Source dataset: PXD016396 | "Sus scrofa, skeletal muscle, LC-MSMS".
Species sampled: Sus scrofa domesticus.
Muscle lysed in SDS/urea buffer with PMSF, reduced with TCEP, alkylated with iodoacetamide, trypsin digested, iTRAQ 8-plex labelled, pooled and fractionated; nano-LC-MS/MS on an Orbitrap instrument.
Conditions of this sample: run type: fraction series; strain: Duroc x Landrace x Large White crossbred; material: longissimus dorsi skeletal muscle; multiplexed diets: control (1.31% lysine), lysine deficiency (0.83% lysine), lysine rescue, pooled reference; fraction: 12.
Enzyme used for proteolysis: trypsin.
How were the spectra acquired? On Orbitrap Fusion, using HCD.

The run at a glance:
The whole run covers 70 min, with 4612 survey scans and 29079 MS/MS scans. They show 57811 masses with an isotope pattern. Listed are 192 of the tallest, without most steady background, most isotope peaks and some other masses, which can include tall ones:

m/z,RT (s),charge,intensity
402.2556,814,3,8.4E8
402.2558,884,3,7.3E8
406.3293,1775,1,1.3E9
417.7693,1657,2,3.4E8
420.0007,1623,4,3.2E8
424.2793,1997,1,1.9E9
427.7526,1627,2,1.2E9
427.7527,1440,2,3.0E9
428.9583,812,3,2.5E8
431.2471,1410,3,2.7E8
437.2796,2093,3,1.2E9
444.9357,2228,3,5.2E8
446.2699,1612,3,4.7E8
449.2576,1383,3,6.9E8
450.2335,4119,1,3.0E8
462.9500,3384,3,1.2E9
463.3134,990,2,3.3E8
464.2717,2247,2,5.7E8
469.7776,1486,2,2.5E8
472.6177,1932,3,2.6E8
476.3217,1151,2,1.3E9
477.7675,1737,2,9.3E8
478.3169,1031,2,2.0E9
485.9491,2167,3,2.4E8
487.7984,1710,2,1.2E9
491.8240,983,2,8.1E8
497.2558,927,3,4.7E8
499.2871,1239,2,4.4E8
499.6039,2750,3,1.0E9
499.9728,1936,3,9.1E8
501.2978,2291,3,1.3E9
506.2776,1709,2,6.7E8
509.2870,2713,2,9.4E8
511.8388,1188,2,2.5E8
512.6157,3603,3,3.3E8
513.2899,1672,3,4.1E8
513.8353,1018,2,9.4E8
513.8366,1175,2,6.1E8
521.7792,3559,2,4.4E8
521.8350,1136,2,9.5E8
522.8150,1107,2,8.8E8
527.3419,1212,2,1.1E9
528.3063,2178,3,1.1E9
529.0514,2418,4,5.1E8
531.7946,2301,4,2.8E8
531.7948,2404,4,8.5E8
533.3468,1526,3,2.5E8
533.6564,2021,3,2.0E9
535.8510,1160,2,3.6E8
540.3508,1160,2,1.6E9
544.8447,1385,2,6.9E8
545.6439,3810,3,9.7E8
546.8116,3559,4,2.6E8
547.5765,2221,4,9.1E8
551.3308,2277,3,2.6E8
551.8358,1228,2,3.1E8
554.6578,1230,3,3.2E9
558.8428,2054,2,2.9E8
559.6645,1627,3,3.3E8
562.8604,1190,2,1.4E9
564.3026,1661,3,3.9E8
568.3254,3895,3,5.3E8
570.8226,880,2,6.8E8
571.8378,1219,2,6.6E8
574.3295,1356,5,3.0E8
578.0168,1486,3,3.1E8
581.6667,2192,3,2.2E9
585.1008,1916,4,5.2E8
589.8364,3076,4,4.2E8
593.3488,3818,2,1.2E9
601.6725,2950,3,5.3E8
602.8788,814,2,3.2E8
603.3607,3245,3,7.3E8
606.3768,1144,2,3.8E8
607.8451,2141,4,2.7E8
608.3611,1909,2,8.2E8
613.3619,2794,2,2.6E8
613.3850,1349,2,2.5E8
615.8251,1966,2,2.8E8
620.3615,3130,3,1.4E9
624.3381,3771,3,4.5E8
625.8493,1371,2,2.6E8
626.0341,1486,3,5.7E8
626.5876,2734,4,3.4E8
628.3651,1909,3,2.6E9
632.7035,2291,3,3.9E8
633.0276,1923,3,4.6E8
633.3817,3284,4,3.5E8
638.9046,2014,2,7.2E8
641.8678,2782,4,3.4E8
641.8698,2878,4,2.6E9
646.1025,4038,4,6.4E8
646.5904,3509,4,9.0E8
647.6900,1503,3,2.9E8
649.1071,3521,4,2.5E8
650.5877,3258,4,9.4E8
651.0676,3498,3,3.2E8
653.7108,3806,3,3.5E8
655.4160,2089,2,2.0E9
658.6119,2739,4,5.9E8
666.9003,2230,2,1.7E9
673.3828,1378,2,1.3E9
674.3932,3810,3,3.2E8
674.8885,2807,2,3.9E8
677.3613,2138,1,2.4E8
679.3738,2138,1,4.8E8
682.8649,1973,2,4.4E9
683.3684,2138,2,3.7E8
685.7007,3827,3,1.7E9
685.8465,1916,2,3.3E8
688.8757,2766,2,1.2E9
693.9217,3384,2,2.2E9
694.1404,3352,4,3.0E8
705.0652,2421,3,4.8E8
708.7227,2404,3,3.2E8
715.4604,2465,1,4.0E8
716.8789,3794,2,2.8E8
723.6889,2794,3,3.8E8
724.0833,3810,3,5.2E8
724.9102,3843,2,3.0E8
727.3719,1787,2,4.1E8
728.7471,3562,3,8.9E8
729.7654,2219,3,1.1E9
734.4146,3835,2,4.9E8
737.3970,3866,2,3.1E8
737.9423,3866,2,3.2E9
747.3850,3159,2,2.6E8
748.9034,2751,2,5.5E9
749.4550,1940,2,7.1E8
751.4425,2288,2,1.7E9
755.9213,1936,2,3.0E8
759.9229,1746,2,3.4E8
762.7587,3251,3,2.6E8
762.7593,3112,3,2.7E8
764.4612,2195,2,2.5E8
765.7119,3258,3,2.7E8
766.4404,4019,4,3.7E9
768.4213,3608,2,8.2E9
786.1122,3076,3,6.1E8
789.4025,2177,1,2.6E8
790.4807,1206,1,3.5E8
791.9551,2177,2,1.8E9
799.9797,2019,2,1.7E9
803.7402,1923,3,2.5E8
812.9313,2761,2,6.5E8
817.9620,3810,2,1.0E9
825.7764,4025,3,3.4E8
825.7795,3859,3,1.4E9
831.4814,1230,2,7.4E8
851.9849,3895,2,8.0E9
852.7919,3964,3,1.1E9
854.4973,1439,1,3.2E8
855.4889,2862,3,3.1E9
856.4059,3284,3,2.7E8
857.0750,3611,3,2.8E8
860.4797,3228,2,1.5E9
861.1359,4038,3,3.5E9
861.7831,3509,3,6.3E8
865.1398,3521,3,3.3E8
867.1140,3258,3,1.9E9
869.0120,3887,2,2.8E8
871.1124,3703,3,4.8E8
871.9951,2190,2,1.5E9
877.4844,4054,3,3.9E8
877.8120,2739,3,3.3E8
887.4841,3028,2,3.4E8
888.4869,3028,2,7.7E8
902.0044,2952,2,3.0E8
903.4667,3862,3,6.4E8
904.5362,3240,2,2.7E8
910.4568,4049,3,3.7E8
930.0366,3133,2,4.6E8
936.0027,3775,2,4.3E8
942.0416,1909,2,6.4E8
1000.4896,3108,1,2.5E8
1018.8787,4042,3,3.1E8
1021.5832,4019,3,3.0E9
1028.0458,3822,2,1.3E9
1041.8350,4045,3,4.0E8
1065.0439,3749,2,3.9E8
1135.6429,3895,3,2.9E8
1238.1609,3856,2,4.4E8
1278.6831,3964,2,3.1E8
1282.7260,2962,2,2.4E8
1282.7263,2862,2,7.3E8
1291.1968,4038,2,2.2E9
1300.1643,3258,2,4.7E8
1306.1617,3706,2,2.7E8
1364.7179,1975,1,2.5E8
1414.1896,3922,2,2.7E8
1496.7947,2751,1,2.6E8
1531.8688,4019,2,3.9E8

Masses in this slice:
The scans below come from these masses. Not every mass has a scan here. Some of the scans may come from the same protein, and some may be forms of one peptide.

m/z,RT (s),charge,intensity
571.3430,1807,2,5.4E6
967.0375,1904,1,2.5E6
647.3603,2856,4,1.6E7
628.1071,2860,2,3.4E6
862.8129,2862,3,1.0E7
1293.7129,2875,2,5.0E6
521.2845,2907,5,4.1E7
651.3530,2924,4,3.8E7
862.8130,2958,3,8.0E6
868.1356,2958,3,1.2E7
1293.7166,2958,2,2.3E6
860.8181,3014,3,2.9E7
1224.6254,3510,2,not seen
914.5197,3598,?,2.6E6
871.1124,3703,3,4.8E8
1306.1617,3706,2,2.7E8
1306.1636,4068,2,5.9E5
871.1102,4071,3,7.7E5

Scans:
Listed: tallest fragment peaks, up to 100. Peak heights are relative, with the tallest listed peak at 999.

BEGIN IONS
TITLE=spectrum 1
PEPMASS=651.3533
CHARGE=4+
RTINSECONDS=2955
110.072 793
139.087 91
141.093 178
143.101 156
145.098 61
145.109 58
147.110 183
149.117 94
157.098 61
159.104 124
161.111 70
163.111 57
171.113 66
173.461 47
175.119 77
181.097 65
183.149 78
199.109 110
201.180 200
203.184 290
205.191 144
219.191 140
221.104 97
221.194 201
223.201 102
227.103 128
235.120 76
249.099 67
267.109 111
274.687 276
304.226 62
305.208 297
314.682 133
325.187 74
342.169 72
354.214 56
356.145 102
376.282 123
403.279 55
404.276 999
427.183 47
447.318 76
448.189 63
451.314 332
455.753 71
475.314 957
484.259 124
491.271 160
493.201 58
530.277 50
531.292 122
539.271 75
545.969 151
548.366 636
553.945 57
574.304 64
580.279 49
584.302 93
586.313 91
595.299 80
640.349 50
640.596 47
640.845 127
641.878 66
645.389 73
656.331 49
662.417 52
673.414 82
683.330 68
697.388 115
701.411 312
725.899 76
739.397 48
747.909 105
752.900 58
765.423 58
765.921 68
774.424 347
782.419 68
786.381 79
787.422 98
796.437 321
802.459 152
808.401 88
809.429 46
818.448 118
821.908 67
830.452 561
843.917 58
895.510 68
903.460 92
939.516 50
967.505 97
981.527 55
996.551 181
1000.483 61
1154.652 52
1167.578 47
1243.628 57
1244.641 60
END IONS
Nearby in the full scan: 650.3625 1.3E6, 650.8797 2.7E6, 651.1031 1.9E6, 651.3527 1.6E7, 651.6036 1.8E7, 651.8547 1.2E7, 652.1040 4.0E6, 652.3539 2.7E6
Shortlist: unidentified

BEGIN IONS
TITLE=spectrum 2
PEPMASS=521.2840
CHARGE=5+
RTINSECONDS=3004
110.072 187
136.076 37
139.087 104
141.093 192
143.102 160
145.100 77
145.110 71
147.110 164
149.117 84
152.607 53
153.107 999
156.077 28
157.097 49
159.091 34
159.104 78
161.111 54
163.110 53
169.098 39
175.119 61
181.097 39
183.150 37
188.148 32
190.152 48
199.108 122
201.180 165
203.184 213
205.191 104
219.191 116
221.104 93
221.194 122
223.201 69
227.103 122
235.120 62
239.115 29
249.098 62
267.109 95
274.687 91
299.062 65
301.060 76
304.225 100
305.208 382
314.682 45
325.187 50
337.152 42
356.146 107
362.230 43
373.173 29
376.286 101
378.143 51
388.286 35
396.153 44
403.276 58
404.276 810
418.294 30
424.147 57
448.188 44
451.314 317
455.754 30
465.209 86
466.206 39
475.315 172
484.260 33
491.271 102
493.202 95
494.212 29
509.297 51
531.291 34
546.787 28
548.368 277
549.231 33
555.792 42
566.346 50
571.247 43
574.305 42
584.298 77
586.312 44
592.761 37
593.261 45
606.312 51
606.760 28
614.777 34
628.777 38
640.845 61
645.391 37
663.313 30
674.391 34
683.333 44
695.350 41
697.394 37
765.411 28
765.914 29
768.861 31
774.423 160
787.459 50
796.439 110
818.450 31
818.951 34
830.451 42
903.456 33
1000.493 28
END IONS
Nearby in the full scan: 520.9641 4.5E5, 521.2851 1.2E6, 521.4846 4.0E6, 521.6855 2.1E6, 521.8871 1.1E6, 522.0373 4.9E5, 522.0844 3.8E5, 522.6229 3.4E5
Shortlist: unassigned

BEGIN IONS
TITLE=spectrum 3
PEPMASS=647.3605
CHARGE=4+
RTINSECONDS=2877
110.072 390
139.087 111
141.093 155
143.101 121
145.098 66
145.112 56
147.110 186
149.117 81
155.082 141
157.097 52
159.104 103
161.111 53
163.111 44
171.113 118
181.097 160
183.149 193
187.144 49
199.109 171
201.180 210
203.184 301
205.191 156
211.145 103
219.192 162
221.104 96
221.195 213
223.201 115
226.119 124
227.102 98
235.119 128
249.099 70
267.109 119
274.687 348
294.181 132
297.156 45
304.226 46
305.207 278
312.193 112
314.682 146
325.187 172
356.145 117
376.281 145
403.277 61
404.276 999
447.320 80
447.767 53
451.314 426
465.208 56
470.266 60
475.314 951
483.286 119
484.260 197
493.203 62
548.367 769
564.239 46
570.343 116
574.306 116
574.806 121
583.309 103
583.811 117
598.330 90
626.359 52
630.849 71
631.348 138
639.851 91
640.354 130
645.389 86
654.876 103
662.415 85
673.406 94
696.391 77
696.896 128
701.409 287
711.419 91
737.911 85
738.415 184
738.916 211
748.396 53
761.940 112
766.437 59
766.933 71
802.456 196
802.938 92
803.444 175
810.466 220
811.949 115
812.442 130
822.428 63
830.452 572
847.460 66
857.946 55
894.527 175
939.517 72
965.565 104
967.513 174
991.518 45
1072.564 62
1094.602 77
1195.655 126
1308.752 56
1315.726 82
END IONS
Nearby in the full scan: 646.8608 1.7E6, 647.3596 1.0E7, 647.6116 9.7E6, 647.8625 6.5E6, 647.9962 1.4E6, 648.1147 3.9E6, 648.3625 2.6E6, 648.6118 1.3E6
Shortlist: unidentified

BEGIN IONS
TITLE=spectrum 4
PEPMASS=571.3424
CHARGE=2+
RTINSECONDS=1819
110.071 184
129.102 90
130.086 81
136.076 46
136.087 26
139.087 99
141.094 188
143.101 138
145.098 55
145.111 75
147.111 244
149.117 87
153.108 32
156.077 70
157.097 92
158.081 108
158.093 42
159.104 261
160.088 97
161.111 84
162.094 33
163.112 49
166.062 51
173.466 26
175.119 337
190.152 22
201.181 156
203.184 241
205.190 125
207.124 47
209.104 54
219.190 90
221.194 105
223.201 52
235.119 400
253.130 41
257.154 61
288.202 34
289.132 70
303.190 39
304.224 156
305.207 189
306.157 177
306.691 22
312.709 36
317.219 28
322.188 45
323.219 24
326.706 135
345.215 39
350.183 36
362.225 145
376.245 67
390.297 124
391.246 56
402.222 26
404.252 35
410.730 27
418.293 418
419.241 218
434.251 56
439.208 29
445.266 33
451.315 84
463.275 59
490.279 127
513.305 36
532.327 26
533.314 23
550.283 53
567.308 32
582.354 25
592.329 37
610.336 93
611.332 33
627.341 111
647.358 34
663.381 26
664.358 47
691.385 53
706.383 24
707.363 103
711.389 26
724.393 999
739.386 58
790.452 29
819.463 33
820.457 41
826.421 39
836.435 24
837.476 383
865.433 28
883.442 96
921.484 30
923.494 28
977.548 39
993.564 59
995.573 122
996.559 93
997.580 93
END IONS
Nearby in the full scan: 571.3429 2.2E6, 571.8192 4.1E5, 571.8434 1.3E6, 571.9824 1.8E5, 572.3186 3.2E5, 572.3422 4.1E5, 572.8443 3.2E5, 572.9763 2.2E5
Shortlist:
1. [iTRAQ8plex]-LPHAIMR	0.99
Protein: Actin, alpha skeletal muscle (ACTA1, P68137)
Peaks accounted for:
mz,ion
724.39,y6+
418.29,b1+
175.12,y1+
419.24,y3+
110.07,H immonium
306.16,y2+
362.23,b4++
490.28,y4+
390.30,a1+
627.34,y5+
707.36,y6-NH3+
289.13,y2-NH3+
550.28,int PHAIM
322.19,int HAI
158.09,y1-NH3+
402.22,y3-NH3+

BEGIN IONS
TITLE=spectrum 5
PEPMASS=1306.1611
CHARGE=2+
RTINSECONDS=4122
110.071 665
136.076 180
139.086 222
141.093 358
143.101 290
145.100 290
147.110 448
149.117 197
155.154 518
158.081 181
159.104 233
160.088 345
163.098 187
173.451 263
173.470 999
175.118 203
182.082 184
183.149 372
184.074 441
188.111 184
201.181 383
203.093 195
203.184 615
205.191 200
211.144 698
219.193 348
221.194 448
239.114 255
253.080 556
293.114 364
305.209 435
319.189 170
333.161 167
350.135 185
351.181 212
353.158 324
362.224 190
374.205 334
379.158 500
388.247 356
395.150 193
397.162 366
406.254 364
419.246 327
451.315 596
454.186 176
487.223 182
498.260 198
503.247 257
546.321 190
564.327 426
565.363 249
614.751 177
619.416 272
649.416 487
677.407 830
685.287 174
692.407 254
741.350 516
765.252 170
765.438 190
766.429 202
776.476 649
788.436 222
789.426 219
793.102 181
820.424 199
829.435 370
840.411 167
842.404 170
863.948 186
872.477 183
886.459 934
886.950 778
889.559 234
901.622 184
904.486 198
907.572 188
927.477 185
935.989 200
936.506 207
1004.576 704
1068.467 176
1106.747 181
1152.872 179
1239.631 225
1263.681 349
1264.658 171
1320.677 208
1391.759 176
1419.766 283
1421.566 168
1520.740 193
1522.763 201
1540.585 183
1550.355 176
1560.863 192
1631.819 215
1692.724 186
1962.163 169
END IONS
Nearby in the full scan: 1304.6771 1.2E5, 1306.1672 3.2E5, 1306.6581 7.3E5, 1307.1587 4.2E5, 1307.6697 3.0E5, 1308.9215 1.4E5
Shortlist:
1. [iTRAQ8plex]-TTGIVLDSGDGVTHNVPIYEGY	0.99
Protein: Actin, alpha skeletal muscle (ACTA1, P68137)
Peaks accounted for:
mz,ion
886.46,b15++
677.41,b4+
1004.58,b7+
110.07,H immonium
776.48,b5+
741.35,y6+
649.42,a4+
305.21,whole tag
564.33,b3+
829.44,b14++
406.25,b1+
1263.68,b10+
374.21,int PIY
353.16,int THN
1419.77,b12+
503.25,int PIYE
889.56,b6+
1320.68,b11+
935.99,b16++
820.42,b14-H2O++
546.32,b3-H2O+
350.14,y3-H2O+
927.48,b16-NH3++
182.08,y1+
136.08,Y immonium
1391.76,a12+
840.41,y7+

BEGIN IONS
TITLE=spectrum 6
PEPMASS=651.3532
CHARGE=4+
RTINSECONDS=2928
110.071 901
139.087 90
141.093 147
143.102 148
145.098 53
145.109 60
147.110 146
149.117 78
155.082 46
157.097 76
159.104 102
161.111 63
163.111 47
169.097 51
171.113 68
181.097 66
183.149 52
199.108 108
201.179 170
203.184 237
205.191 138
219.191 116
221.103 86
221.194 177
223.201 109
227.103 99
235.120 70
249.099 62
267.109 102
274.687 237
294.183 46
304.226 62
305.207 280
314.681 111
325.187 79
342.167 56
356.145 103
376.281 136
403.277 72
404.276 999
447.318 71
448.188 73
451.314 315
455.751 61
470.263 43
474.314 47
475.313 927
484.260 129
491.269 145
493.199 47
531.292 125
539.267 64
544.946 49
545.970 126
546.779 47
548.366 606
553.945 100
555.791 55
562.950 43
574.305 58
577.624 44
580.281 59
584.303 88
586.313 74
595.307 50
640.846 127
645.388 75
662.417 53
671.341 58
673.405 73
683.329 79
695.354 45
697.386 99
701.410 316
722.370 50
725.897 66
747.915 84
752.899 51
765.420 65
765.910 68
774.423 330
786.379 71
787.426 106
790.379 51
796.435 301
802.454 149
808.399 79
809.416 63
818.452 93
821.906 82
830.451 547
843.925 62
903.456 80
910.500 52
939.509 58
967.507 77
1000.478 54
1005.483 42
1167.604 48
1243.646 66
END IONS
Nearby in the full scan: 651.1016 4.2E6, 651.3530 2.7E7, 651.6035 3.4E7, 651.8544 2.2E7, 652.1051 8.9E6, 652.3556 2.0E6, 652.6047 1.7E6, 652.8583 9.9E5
Shortlist: unassigned

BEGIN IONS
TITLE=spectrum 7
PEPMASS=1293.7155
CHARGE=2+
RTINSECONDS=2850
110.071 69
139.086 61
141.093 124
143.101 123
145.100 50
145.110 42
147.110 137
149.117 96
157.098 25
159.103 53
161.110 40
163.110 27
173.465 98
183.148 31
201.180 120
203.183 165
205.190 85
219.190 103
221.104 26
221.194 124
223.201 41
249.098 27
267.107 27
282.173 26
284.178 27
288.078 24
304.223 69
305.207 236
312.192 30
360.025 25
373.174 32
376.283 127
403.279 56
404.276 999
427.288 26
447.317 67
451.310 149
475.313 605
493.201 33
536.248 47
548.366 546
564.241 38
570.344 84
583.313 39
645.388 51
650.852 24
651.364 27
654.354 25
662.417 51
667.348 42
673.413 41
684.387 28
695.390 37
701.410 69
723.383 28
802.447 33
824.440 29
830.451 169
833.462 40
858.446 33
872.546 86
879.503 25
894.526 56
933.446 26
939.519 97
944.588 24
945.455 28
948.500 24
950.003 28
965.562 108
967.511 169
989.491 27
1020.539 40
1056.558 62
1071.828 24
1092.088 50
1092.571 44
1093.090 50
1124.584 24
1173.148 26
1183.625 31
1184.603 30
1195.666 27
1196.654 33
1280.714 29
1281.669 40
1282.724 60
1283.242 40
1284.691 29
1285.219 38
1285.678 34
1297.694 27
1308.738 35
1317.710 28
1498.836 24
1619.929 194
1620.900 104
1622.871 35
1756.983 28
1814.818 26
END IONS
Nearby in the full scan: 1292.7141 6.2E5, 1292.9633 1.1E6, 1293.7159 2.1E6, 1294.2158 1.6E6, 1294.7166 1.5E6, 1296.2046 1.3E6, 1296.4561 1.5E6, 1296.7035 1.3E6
Shortlist:
1. [iTRAQ8plex]-VAPEEHPTLLTEAPLNPK[iTRAQ8plex], carrying a sodium ion in place of a proton (+21.982 Da) at an undetermined site	0.90
Protein: Actin, alpha skeletal muscle (ACTA1, P68137)
Peaks accounted for:
mz,ion
404.28,b1+
475.31,b2+
548.37,y2+
1619.93,y12+
830.45,b5+
967.51,b6+
451.31,y1+
376.28,a1+
939.52,a6+
872.55,y5+
110.07,H immonium
701.41,b4+
447.32,a2+
1056.56,y16++
645.39,y3-NH3+
662.42,y3+
1092.09,y17++
673.41,a4+
1285.22,parent-NH3++
1308.74,y9+
493.20,int PEEH
312.19,int PTL
1284.69,parent-H2O++
1756.98,y13+
1195.67,y8+
249.10,int EH-H2O
267.11,int EH

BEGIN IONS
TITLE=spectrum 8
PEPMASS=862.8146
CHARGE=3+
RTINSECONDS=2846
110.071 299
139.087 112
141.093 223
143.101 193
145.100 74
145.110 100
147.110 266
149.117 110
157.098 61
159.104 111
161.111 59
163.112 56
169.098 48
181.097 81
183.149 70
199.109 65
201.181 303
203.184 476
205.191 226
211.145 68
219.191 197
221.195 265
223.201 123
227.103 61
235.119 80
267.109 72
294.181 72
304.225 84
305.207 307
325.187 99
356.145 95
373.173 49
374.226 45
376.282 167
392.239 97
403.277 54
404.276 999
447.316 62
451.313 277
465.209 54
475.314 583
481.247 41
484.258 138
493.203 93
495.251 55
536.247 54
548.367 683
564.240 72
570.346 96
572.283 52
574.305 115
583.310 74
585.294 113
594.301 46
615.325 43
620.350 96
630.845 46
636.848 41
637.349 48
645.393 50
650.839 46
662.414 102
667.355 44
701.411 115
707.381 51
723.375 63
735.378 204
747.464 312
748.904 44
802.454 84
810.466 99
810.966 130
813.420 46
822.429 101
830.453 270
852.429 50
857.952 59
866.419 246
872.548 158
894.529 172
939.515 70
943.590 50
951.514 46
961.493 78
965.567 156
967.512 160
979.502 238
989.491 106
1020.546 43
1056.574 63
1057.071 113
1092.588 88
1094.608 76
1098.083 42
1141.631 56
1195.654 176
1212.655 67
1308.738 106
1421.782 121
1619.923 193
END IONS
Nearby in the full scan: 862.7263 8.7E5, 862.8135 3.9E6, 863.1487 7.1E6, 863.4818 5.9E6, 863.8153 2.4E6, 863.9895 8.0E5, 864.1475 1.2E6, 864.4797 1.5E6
Same neutral mass as scan 7, in a different charge state and at about the same time. Shared peaks include scan 7's b6+, y1+, y2+, y3+, y5+, y8+, y9+ and y12+.
Shortlist:
1. [iTRAQ8plex]-VAPEEHPTLLTEAPLNPK[iTRAQ8plex] plus a sodium ion in place of a proton (+21.982 Da), site not determined	0.90
Protein: Actin, alpha skeletal muscle (ACTA1, P68137)
Peaks accounted for:
mz,ion
404.28,b1+
548.37,y2+
475.31,b2+
110.07,H immonium
451.31,y1+
830.45,b5+
1619.92,y12+
1195.65,y8+
376.28,a1+
967.51,b6+
872.55,y5+
484.26,b6++
810.97,y12++ 13C
701.41,b4+
574.31,b8-H2O++
1308.74,y9+
662.41,y3+
822.43,b12++
810.47,y12++
325.19,int PLN
356.15,int PEE
493.20,int PEEH
802.45,a5+
1094.61,y7+
583.31,b8++
939.52,a6+
447.32,a2+
857.95,b13++
465.21,int EHPT
943.59,y6+
813.42,b12-H2O++
630.85,b9-H2O++

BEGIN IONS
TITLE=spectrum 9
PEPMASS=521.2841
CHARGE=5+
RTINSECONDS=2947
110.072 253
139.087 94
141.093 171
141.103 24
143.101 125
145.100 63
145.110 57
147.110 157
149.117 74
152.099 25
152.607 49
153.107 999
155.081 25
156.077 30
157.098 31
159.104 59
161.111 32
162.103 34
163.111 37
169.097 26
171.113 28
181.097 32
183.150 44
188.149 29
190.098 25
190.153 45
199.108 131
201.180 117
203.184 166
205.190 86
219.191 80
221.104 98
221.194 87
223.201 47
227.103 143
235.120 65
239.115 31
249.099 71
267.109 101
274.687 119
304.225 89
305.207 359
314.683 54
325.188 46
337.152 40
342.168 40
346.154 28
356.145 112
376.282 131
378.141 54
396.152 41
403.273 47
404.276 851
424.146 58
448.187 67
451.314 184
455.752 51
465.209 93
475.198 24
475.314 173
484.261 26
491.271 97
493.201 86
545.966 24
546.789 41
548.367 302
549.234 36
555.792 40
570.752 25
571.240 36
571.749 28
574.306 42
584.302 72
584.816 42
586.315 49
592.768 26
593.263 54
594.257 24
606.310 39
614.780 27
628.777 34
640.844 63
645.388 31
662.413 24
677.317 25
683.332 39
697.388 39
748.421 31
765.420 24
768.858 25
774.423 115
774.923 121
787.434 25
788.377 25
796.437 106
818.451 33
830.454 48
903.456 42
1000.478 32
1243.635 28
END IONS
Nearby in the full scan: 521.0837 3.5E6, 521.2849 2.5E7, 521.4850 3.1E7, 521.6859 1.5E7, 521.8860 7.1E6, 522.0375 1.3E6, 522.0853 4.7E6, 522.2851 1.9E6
Shortlist: no peptide assigned

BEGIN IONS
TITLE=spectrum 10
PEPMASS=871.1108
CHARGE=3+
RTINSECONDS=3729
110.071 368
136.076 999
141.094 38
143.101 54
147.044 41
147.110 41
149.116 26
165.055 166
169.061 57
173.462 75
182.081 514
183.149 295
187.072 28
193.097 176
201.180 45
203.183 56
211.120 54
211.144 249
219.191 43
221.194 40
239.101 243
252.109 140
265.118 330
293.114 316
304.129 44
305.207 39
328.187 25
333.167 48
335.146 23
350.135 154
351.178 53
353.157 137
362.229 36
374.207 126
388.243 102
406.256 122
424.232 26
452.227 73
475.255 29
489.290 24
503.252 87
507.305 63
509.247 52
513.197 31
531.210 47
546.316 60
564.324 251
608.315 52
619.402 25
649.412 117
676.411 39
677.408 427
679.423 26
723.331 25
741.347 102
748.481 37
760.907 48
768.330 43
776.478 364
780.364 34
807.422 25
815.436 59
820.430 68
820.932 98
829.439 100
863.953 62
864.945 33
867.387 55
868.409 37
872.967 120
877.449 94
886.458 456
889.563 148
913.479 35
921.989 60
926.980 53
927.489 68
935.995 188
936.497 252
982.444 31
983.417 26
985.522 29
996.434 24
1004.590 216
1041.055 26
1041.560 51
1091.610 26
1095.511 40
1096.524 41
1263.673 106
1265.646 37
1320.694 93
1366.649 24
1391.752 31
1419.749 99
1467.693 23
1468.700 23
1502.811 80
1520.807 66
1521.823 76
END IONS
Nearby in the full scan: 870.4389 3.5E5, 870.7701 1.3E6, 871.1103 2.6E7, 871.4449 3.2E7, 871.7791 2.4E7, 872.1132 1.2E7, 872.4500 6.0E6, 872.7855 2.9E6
The same neutral mass as scan 5, in a different charge state, but 7 min earlier. The peaks in common include scan 5's b10+, b11+, b12+, b14++, b15++, b16++, y1+ and y6+.
Shortlist:
1. [iTRAQ8plex]-TTGIVLDSGDGVTHNVPIYEGY	0.99
Protein: Actin, alpha skeletal muscle (ACTA1, P68137)
Peaks accounted for:
mz,ion
136.08,Y immonium
182.08,y1+
886.46,b15++
677.41,b4+
110.07,H immonium
776.48,b5+
265.12,int YE-CO
293.11,int YE
183.15,int PI-CO
936.50,b16++ 13C
564.32,b3+
211.14,int PI
239.10,y2+
1004.59,b7+
936.00,b16++
350.14,y3-H2O+
889.56,b6+
252.11,int HN
353.16,int THN
374.21,int PIY
406.26,b1+
649.41,a4+
1263.67,b10+
741.35,y6+
829.44,b14++
1419.75,b12+
820.93,b14-H2O++ 13C
877.45,b15-H2O++
1320.69,b11+
503.25,int PIYE
1502.81,b13-H2O+
452.23,int VTHN
927.49,b16-NH3++
820.43,b14-H2O++
1520.81,b13+
507.31,b2+
546.32,b3-H2O+
169.06,int EG-H2O
351.18,int HNV
926.98,b16-H2O++
1041.56,b18++ 13C
531.21,y4+
748.48,a5+
513.20,y4-H2O+
187.07,int EG
1091.61,b8+
1041.06,b18++
723.33,y6-H2O+
328.19,int VLD
489.29,b2-H2O+
335.15,int THN-H2O

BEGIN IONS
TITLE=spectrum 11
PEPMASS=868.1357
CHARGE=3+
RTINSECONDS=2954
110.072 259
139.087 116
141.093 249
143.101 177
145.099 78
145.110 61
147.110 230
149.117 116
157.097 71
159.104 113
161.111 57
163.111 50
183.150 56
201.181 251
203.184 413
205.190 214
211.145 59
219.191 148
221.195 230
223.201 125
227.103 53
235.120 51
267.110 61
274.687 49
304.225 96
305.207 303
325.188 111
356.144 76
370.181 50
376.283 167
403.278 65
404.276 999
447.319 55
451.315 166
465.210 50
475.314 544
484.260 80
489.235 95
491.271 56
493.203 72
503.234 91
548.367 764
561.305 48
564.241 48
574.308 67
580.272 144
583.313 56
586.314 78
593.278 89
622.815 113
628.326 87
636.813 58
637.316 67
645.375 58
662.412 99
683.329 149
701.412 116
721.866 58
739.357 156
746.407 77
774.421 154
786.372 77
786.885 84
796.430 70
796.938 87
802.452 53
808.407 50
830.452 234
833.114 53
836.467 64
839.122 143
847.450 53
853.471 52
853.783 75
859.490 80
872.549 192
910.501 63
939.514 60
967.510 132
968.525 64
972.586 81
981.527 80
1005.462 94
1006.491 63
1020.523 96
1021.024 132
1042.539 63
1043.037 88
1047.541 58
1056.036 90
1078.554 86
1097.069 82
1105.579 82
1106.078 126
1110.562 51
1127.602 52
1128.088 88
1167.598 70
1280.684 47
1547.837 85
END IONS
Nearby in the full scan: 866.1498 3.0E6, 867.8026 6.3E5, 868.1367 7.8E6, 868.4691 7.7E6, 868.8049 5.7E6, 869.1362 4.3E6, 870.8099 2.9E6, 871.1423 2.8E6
Shortlist: none found

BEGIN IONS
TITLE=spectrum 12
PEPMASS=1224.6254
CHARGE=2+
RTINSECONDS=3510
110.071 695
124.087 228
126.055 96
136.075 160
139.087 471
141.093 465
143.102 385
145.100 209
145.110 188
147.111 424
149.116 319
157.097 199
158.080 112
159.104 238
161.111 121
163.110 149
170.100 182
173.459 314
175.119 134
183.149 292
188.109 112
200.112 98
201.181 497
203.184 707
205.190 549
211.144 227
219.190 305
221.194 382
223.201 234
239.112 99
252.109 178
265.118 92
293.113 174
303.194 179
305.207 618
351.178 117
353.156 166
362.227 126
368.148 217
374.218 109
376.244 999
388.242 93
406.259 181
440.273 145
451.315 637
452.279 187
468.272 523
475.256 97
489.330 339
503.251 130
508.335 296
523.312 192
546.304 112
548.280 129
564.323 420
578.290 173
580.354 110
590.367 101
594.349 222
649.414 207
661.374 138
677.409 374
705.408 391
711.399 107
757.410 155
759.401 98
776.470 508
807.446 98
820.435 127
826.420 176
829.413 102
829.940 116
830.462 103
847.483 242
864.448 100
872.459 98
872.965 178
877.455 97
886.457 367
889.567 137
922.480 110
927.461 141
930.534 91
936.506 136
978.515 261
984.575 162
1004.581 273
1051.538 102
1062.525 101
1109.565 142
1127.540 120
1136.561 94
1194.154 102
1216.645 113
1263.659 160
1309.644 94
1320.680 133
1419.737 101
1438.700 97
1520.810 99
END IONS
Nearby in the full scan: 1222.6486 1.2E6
Relative to scan 5, this peptide measures about 163.07 Da lighter. Shared peaks include that scan's b4+, b5+, b6+, b7+, b10+, b11+, b12+ and b15++. Moved by the same mass: scan 5's y6+ to 578.29 (y5+ here).
Shortlist:
1. [iTRAQ8plex]-TTGIVLDSGDGVTHNVPIYEG	0.99
Protein: Actin, alpha skeletal muscle (ACTA1, P68137)
Peaks accounted for:
mz,ion
110.07,H immonium
776.47,b5+
564.32,b3+
677.41,b4+
886.46,b15++
1004.58,b7+
368.15,y3+
649.41,a4+
406.26,b1+
578.29,y5+
1263.66,b10+
136.08,Y immonium
927.46,b16-NH3++
889.57,b6+
1320.68,b11+
820.44,b14-H2O++
546.30,b3-H2O+
1419.74,b12+
1520.81,b13+
877.46,b15-H2O++

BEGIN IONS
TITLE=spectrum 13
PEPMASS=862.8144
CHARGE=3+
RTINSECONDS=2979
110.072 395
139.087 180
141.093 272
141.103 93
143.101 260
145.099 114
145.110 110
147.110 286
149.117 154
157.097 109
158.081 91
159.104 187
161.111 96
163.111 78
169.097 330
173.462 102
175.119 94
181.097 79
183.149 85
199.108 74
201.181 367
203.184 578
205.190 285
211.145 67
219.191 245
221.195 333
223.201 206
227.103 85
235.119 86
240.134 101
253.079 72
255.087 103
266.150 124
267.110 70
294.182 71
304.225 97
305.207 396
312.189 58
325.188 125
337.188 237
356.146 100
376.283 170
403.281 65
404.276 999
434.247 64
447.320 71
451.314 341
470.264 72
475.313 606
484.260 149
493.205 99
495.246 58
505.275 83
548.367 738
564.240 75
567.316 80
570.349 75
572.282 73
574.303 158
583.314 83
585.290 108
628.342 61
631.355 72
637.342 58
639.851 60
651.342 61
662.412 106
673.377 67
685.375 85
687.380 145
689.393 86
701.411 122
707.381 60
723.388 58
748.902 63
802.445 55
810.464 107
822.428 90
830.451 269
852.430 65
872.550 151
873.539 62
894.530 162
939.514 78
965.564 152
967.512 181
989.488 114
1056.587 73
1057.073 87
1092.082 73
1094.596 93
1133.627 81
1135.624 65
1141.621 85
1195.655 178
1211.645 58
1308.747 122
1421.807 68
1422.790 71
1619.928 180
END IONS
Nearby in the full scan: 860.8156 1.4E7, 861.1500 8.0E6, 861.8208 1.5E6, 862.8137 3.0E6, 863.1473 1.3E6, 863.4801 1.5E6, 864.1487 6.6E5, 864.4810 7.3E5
The same precursor as scan 8, but 2 min later. Shared peaks include scan 8's y2+, y3+, y5+, y7+, y8+, y9+, y12+ and y12++.
Shortlist:
1. [iTRAQ8plex]-VAPEEHPTLLTEAPLNPK[iTRAQ8plex] with a sodium ion in place of a proton (+21.982 Da) (unlocalised)	0.90
Protein: Actin, alpha skeletal muscle (ACTA1, P68137)
Peaks accounted for:
mz,ion
404.28,b1+
548.37,y2+
475.31,b2+
110.07,H immonium
451.31,y1+
830.45,b5+
967.51,b6+
1619.93,y12+
1195.66,y8+
376.28,a1+
574.30,b8-H2O++
872.55,y5+
484.26,b6++
687.38,b10-H2O++
325.19,int PLN
1308.75,y9+
701.41,b4+
810.46,y12++
662.41,y3+
356.15,int PEE
493.21,int PEEH
1094.60,y7+
822.43,b12++
583.31,b8++
939.51,a6+
1092.08,y17++
294.18,int PTL-H2O
447.32,a2+
1421.81,y10+
639.85,b9++
312.19,int PTL

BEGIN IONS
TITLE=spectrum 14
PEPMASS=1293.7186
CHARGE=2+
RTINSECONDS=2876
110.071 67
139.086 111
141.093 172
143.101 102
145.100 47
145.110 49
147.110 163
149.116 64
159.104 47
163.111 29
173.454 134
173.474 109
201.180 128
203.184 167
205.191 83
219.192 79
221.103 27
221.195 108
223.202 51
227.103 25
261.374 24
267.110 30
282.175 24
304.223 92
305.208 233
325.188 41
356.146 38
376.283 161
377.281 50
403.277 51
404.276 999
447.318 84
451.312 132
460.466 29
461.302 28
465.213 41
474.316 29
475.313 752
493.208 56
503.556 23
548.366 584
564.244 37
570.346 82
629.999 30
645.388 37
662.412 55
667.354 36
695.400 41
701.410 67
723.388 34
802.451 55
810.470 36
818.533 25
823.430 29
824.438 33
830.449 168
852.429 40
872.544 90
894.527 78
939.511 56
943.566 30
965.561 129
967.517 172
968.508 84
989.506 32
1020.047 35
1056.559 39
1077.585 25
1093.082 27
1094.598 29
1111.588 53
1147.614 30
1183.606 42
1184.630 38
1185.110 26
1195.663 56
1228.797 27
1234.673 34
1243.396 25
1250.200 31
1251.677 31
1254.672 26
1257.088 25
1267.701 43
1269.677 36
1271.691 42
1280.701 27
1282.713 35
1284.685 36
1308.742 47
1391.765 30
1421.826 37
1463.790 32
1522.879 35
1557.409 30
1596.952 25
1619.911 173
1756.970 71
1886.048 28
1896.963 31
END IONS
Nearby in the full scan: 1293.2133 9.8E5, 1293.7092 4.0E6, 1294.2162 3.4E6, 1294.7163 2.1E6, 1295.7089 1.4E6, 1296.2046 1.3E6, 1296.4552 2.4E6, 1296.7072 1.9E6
Same neutral mass as scan 8, at another charge and at about the same time. Shared peaks include scan 8's y2+, y3+, y5+, y7+, y8+, y9+, y12+ and y12++.
Shortlist:
1. [iTRAQ8plex]-VAPEEHPTLLTEAPLNPK[iTRAQ8plex] with a sodium ion in place of a proton (+21.982 Da); the site is not settled	0.90
Protein: Actin, alpha skeletal muscle (ACTA1, P68137)
Peaks accounted for:
mz,ion
404.28,b1+
475.31,b2+
548.37,y2+
305.21,whole tag
1619.91,y12+
967.52,b6+
830.45,b5+
376.28,a1+
451.31,y1+
872.54,y5+
447.32,a2+
1756.97,y13+
110.07,H immonium
701.41,b4+
1195.66,y8+
939.51,a6+
802.45,a5+
662.41,y3+
1308.74,y9+
325.19,int PLN
1056.56,y16++
1421.83,y10+
645.39,y3-NH3+
810.47,y12++
1284.69,parent-H2O++
1020.05,b16++
1522.88,y11+
1147.61,b8-H2O+
943.57,y6+
1391.77,b10+
1094.60,y7+
1886.05,y14+
227.10,int PE
1077.59,y7-NH3+

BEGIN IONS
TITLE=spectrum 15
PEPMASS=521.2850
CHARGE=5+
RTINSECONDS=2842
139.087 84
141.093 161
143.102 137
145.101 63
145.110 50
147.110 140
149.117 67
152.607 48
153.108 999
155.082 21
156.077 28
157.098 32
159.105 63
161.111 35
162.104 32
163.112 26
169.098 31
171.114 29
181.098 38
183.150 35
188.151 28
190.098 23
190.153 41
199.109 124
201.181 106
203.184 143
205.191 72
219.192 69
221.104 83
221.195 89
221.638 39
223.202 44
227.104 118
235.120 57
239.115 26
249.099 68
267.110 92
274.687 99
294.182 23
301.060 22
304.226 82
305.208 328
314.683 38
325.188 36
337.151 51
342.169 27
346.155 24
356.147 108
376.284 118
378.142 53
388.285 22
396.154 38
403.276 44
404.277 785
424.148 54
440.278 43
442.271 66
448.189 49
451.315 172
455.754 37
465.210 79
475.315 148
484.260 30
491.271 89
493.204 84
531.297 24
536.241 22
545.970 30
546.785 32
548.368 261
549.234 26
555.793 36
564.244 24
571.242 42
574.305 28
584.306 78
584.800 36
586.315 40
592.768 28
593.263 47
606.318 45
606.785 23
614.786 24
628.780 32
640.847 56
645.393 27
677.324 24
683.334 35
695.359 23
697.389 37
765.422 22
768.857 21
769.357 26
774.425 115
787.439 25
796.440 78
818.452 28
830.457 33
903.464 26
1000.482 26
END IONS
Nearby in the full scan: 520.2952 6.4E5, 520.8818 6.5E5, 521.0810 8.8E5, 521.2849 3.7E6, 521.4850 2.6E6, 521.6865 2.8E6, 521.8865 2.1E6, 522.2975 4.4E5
Shortlist: no reliable match

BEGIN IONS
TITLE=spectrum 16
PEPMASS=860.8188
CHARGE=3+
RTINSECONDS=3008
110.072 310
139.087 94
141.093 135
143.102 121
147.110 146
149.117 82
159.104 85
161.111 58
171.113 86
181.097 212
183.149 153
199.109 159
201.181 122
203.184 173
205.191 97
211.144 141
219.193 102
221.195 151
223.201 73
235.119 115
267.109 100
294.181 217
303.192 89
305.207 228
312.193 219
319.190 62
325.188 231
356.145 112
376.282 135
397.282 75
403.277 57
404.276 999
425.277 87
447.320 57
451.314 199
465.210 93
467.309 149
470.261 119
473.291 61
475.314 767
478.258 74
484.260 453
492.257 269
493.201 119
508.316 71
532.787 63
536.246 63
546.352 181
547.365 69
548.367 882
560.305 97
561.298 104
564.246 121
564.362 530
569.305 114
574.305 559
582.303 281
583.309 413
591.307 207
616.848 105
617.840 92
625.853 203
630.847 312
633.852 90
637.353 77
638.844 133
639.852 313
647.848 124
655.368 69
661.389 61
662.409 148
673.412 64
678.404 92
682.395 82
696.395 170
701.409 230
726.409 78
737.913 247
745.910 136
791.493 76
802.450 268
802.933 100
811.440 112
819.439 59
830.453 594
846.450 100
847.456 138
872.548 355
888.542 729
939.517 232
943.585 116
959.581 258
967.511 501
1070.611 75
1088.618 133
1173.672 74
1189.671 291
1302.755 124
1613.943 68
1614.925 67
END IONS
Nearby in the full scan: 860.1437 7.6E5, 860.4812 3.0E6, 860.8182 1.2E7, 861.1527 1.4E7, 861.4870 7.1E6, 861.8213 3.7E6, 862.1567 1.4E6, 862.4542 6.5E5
Relative to scan 7, this peptide measures about 5.98 Da lighter. The peaks in common include scan 7's b1+, b2+, b4+, b5+, b6+ and y1+. Moved by the same mass: that scan's y8+ to 1189.67, y9+ to 1302.76, y12+ to 1613.94.
Shortlist:
1. [iTRAQ8plex]-VAPEEHPTLLTEAPLNP[Oxidation]K[iTRAQ8plex]	0.75
Protein: Actin, alpha skeletal muscle (ACTA1, P68137), if the peptide is right
Peaks accounted for:
mz,ion
404.28,b1+
475.31,b2+
888.54,y5+
830.45,b5+
574.31,b8-H2O++
564.36,y2+
967.51,b6+
484.26,b6++
583.31,b8++
639.85,b9++
630.85,b9-H2O++
110.07,H immonium
1189.67,y8+
959.58,y6+
737.91,b11-H2O++
939.52,a6+
325.19,int PLN
701.41,b4+
312.19,int PTL
294.18,int PTL-H2O
181.10,int PT-H2O
451.31,y1+
546.35,y2-H2O+
696.40,b10++
199.11,int PT
183.15,int PL-CO
211.14,int PL
376.28,a1+
1088.62,y7+
1302.76,y9+
493.20,int PEEH
235.12,int HP
356.15,int PEE
811.44,b12++
267.11,int EH
465.21,int EHPT
678.40,y3+
425.28,int PTLL
171.11,int PT-CO
791.49,y4+
1070.61,y7-H2O+
655.37,int PTLLTE
1613.94,y12+
673.41,a4+
532.79,b7++
661.39,y3-NH3+
447.32,a2+

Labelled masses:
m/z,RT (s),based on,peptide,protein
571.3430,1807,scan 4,[iTRAQ8plex]-LPHAIMR,ACTA1
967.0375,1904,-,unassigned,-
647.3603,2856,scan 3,unassigned,-
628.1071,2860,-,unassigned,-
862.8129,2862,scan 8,[iTRAQ8plex]-VAPEEHPTLLTEAPLNPK[iTRAQ8plex] with a sodium ion in place of a proton (+21.982 Da); the site is not settled,ACTA1
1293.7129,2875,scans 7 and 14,[iTRAQ8plex]-VAPEEHPTLLTEAPLNPK[iTRAQ8plex] with a sodium ion in place of a proton (+21.982 Da) (unlocalised),ACTA1
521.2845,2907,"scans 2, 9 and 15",unassigned,-
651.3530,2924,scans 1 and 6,unassigned,-
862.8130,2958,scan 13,[iTRAQ8plex]-VAPEEHPTLLTEAPLNPK[iTRAQ8plex] with a sodium ion in place of a proton (+21.982 Da) (unlocalised),ACTA1
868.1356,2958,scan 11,unassigned,-
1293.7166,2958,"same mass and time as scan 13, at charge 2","[iTRAQ8plex]-VAPEEHPTLLTEAPLNPK[iTRAQ8plex] and a sodium ion in place of a proton (+21.982 Da), position not fixed by the fragments",ACTA1
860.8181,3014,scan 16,[iTRAQ8plex]-VAPEEHPTLLTEAPLNP[Oxidation]K[iTRAQ8plex] (uncertain),"ACTA1, if the peptide is right"
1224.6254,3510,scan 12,[iTRAQ8plex]-TTGIVLDSGDGVTHNVPIYEG,ACTA1
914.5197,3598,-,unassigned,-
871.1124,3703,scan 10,[iTRAQ8plex]-TTGIVLDSGDGVTHNVPIYEGY,ACTA1
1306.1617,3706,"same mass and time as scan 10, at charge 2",[iTRAQ8plex]-TTGIVLDSGDGVTHNVPIYEGY,ACTA1
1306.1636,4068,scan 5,[iTRAQ8plex]-TTGIVLDSGDGVTHNVPIYEGY,ACTA1
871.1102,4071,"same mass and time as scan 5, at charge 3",[iTRAQ8plex]-TTGIVLDSGDGVTHNVPIYEGY,ACTA1

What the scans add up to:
- Scans 4, 5, 7, 8, 10, 12, 13 and 14: 4 peptides of Actin, alpha skeletal muscle (ACTA1, P68137). These scans cover residues 98-115, 150-171 and 173-179 of its 377 residues. Scan 16 may belong here too.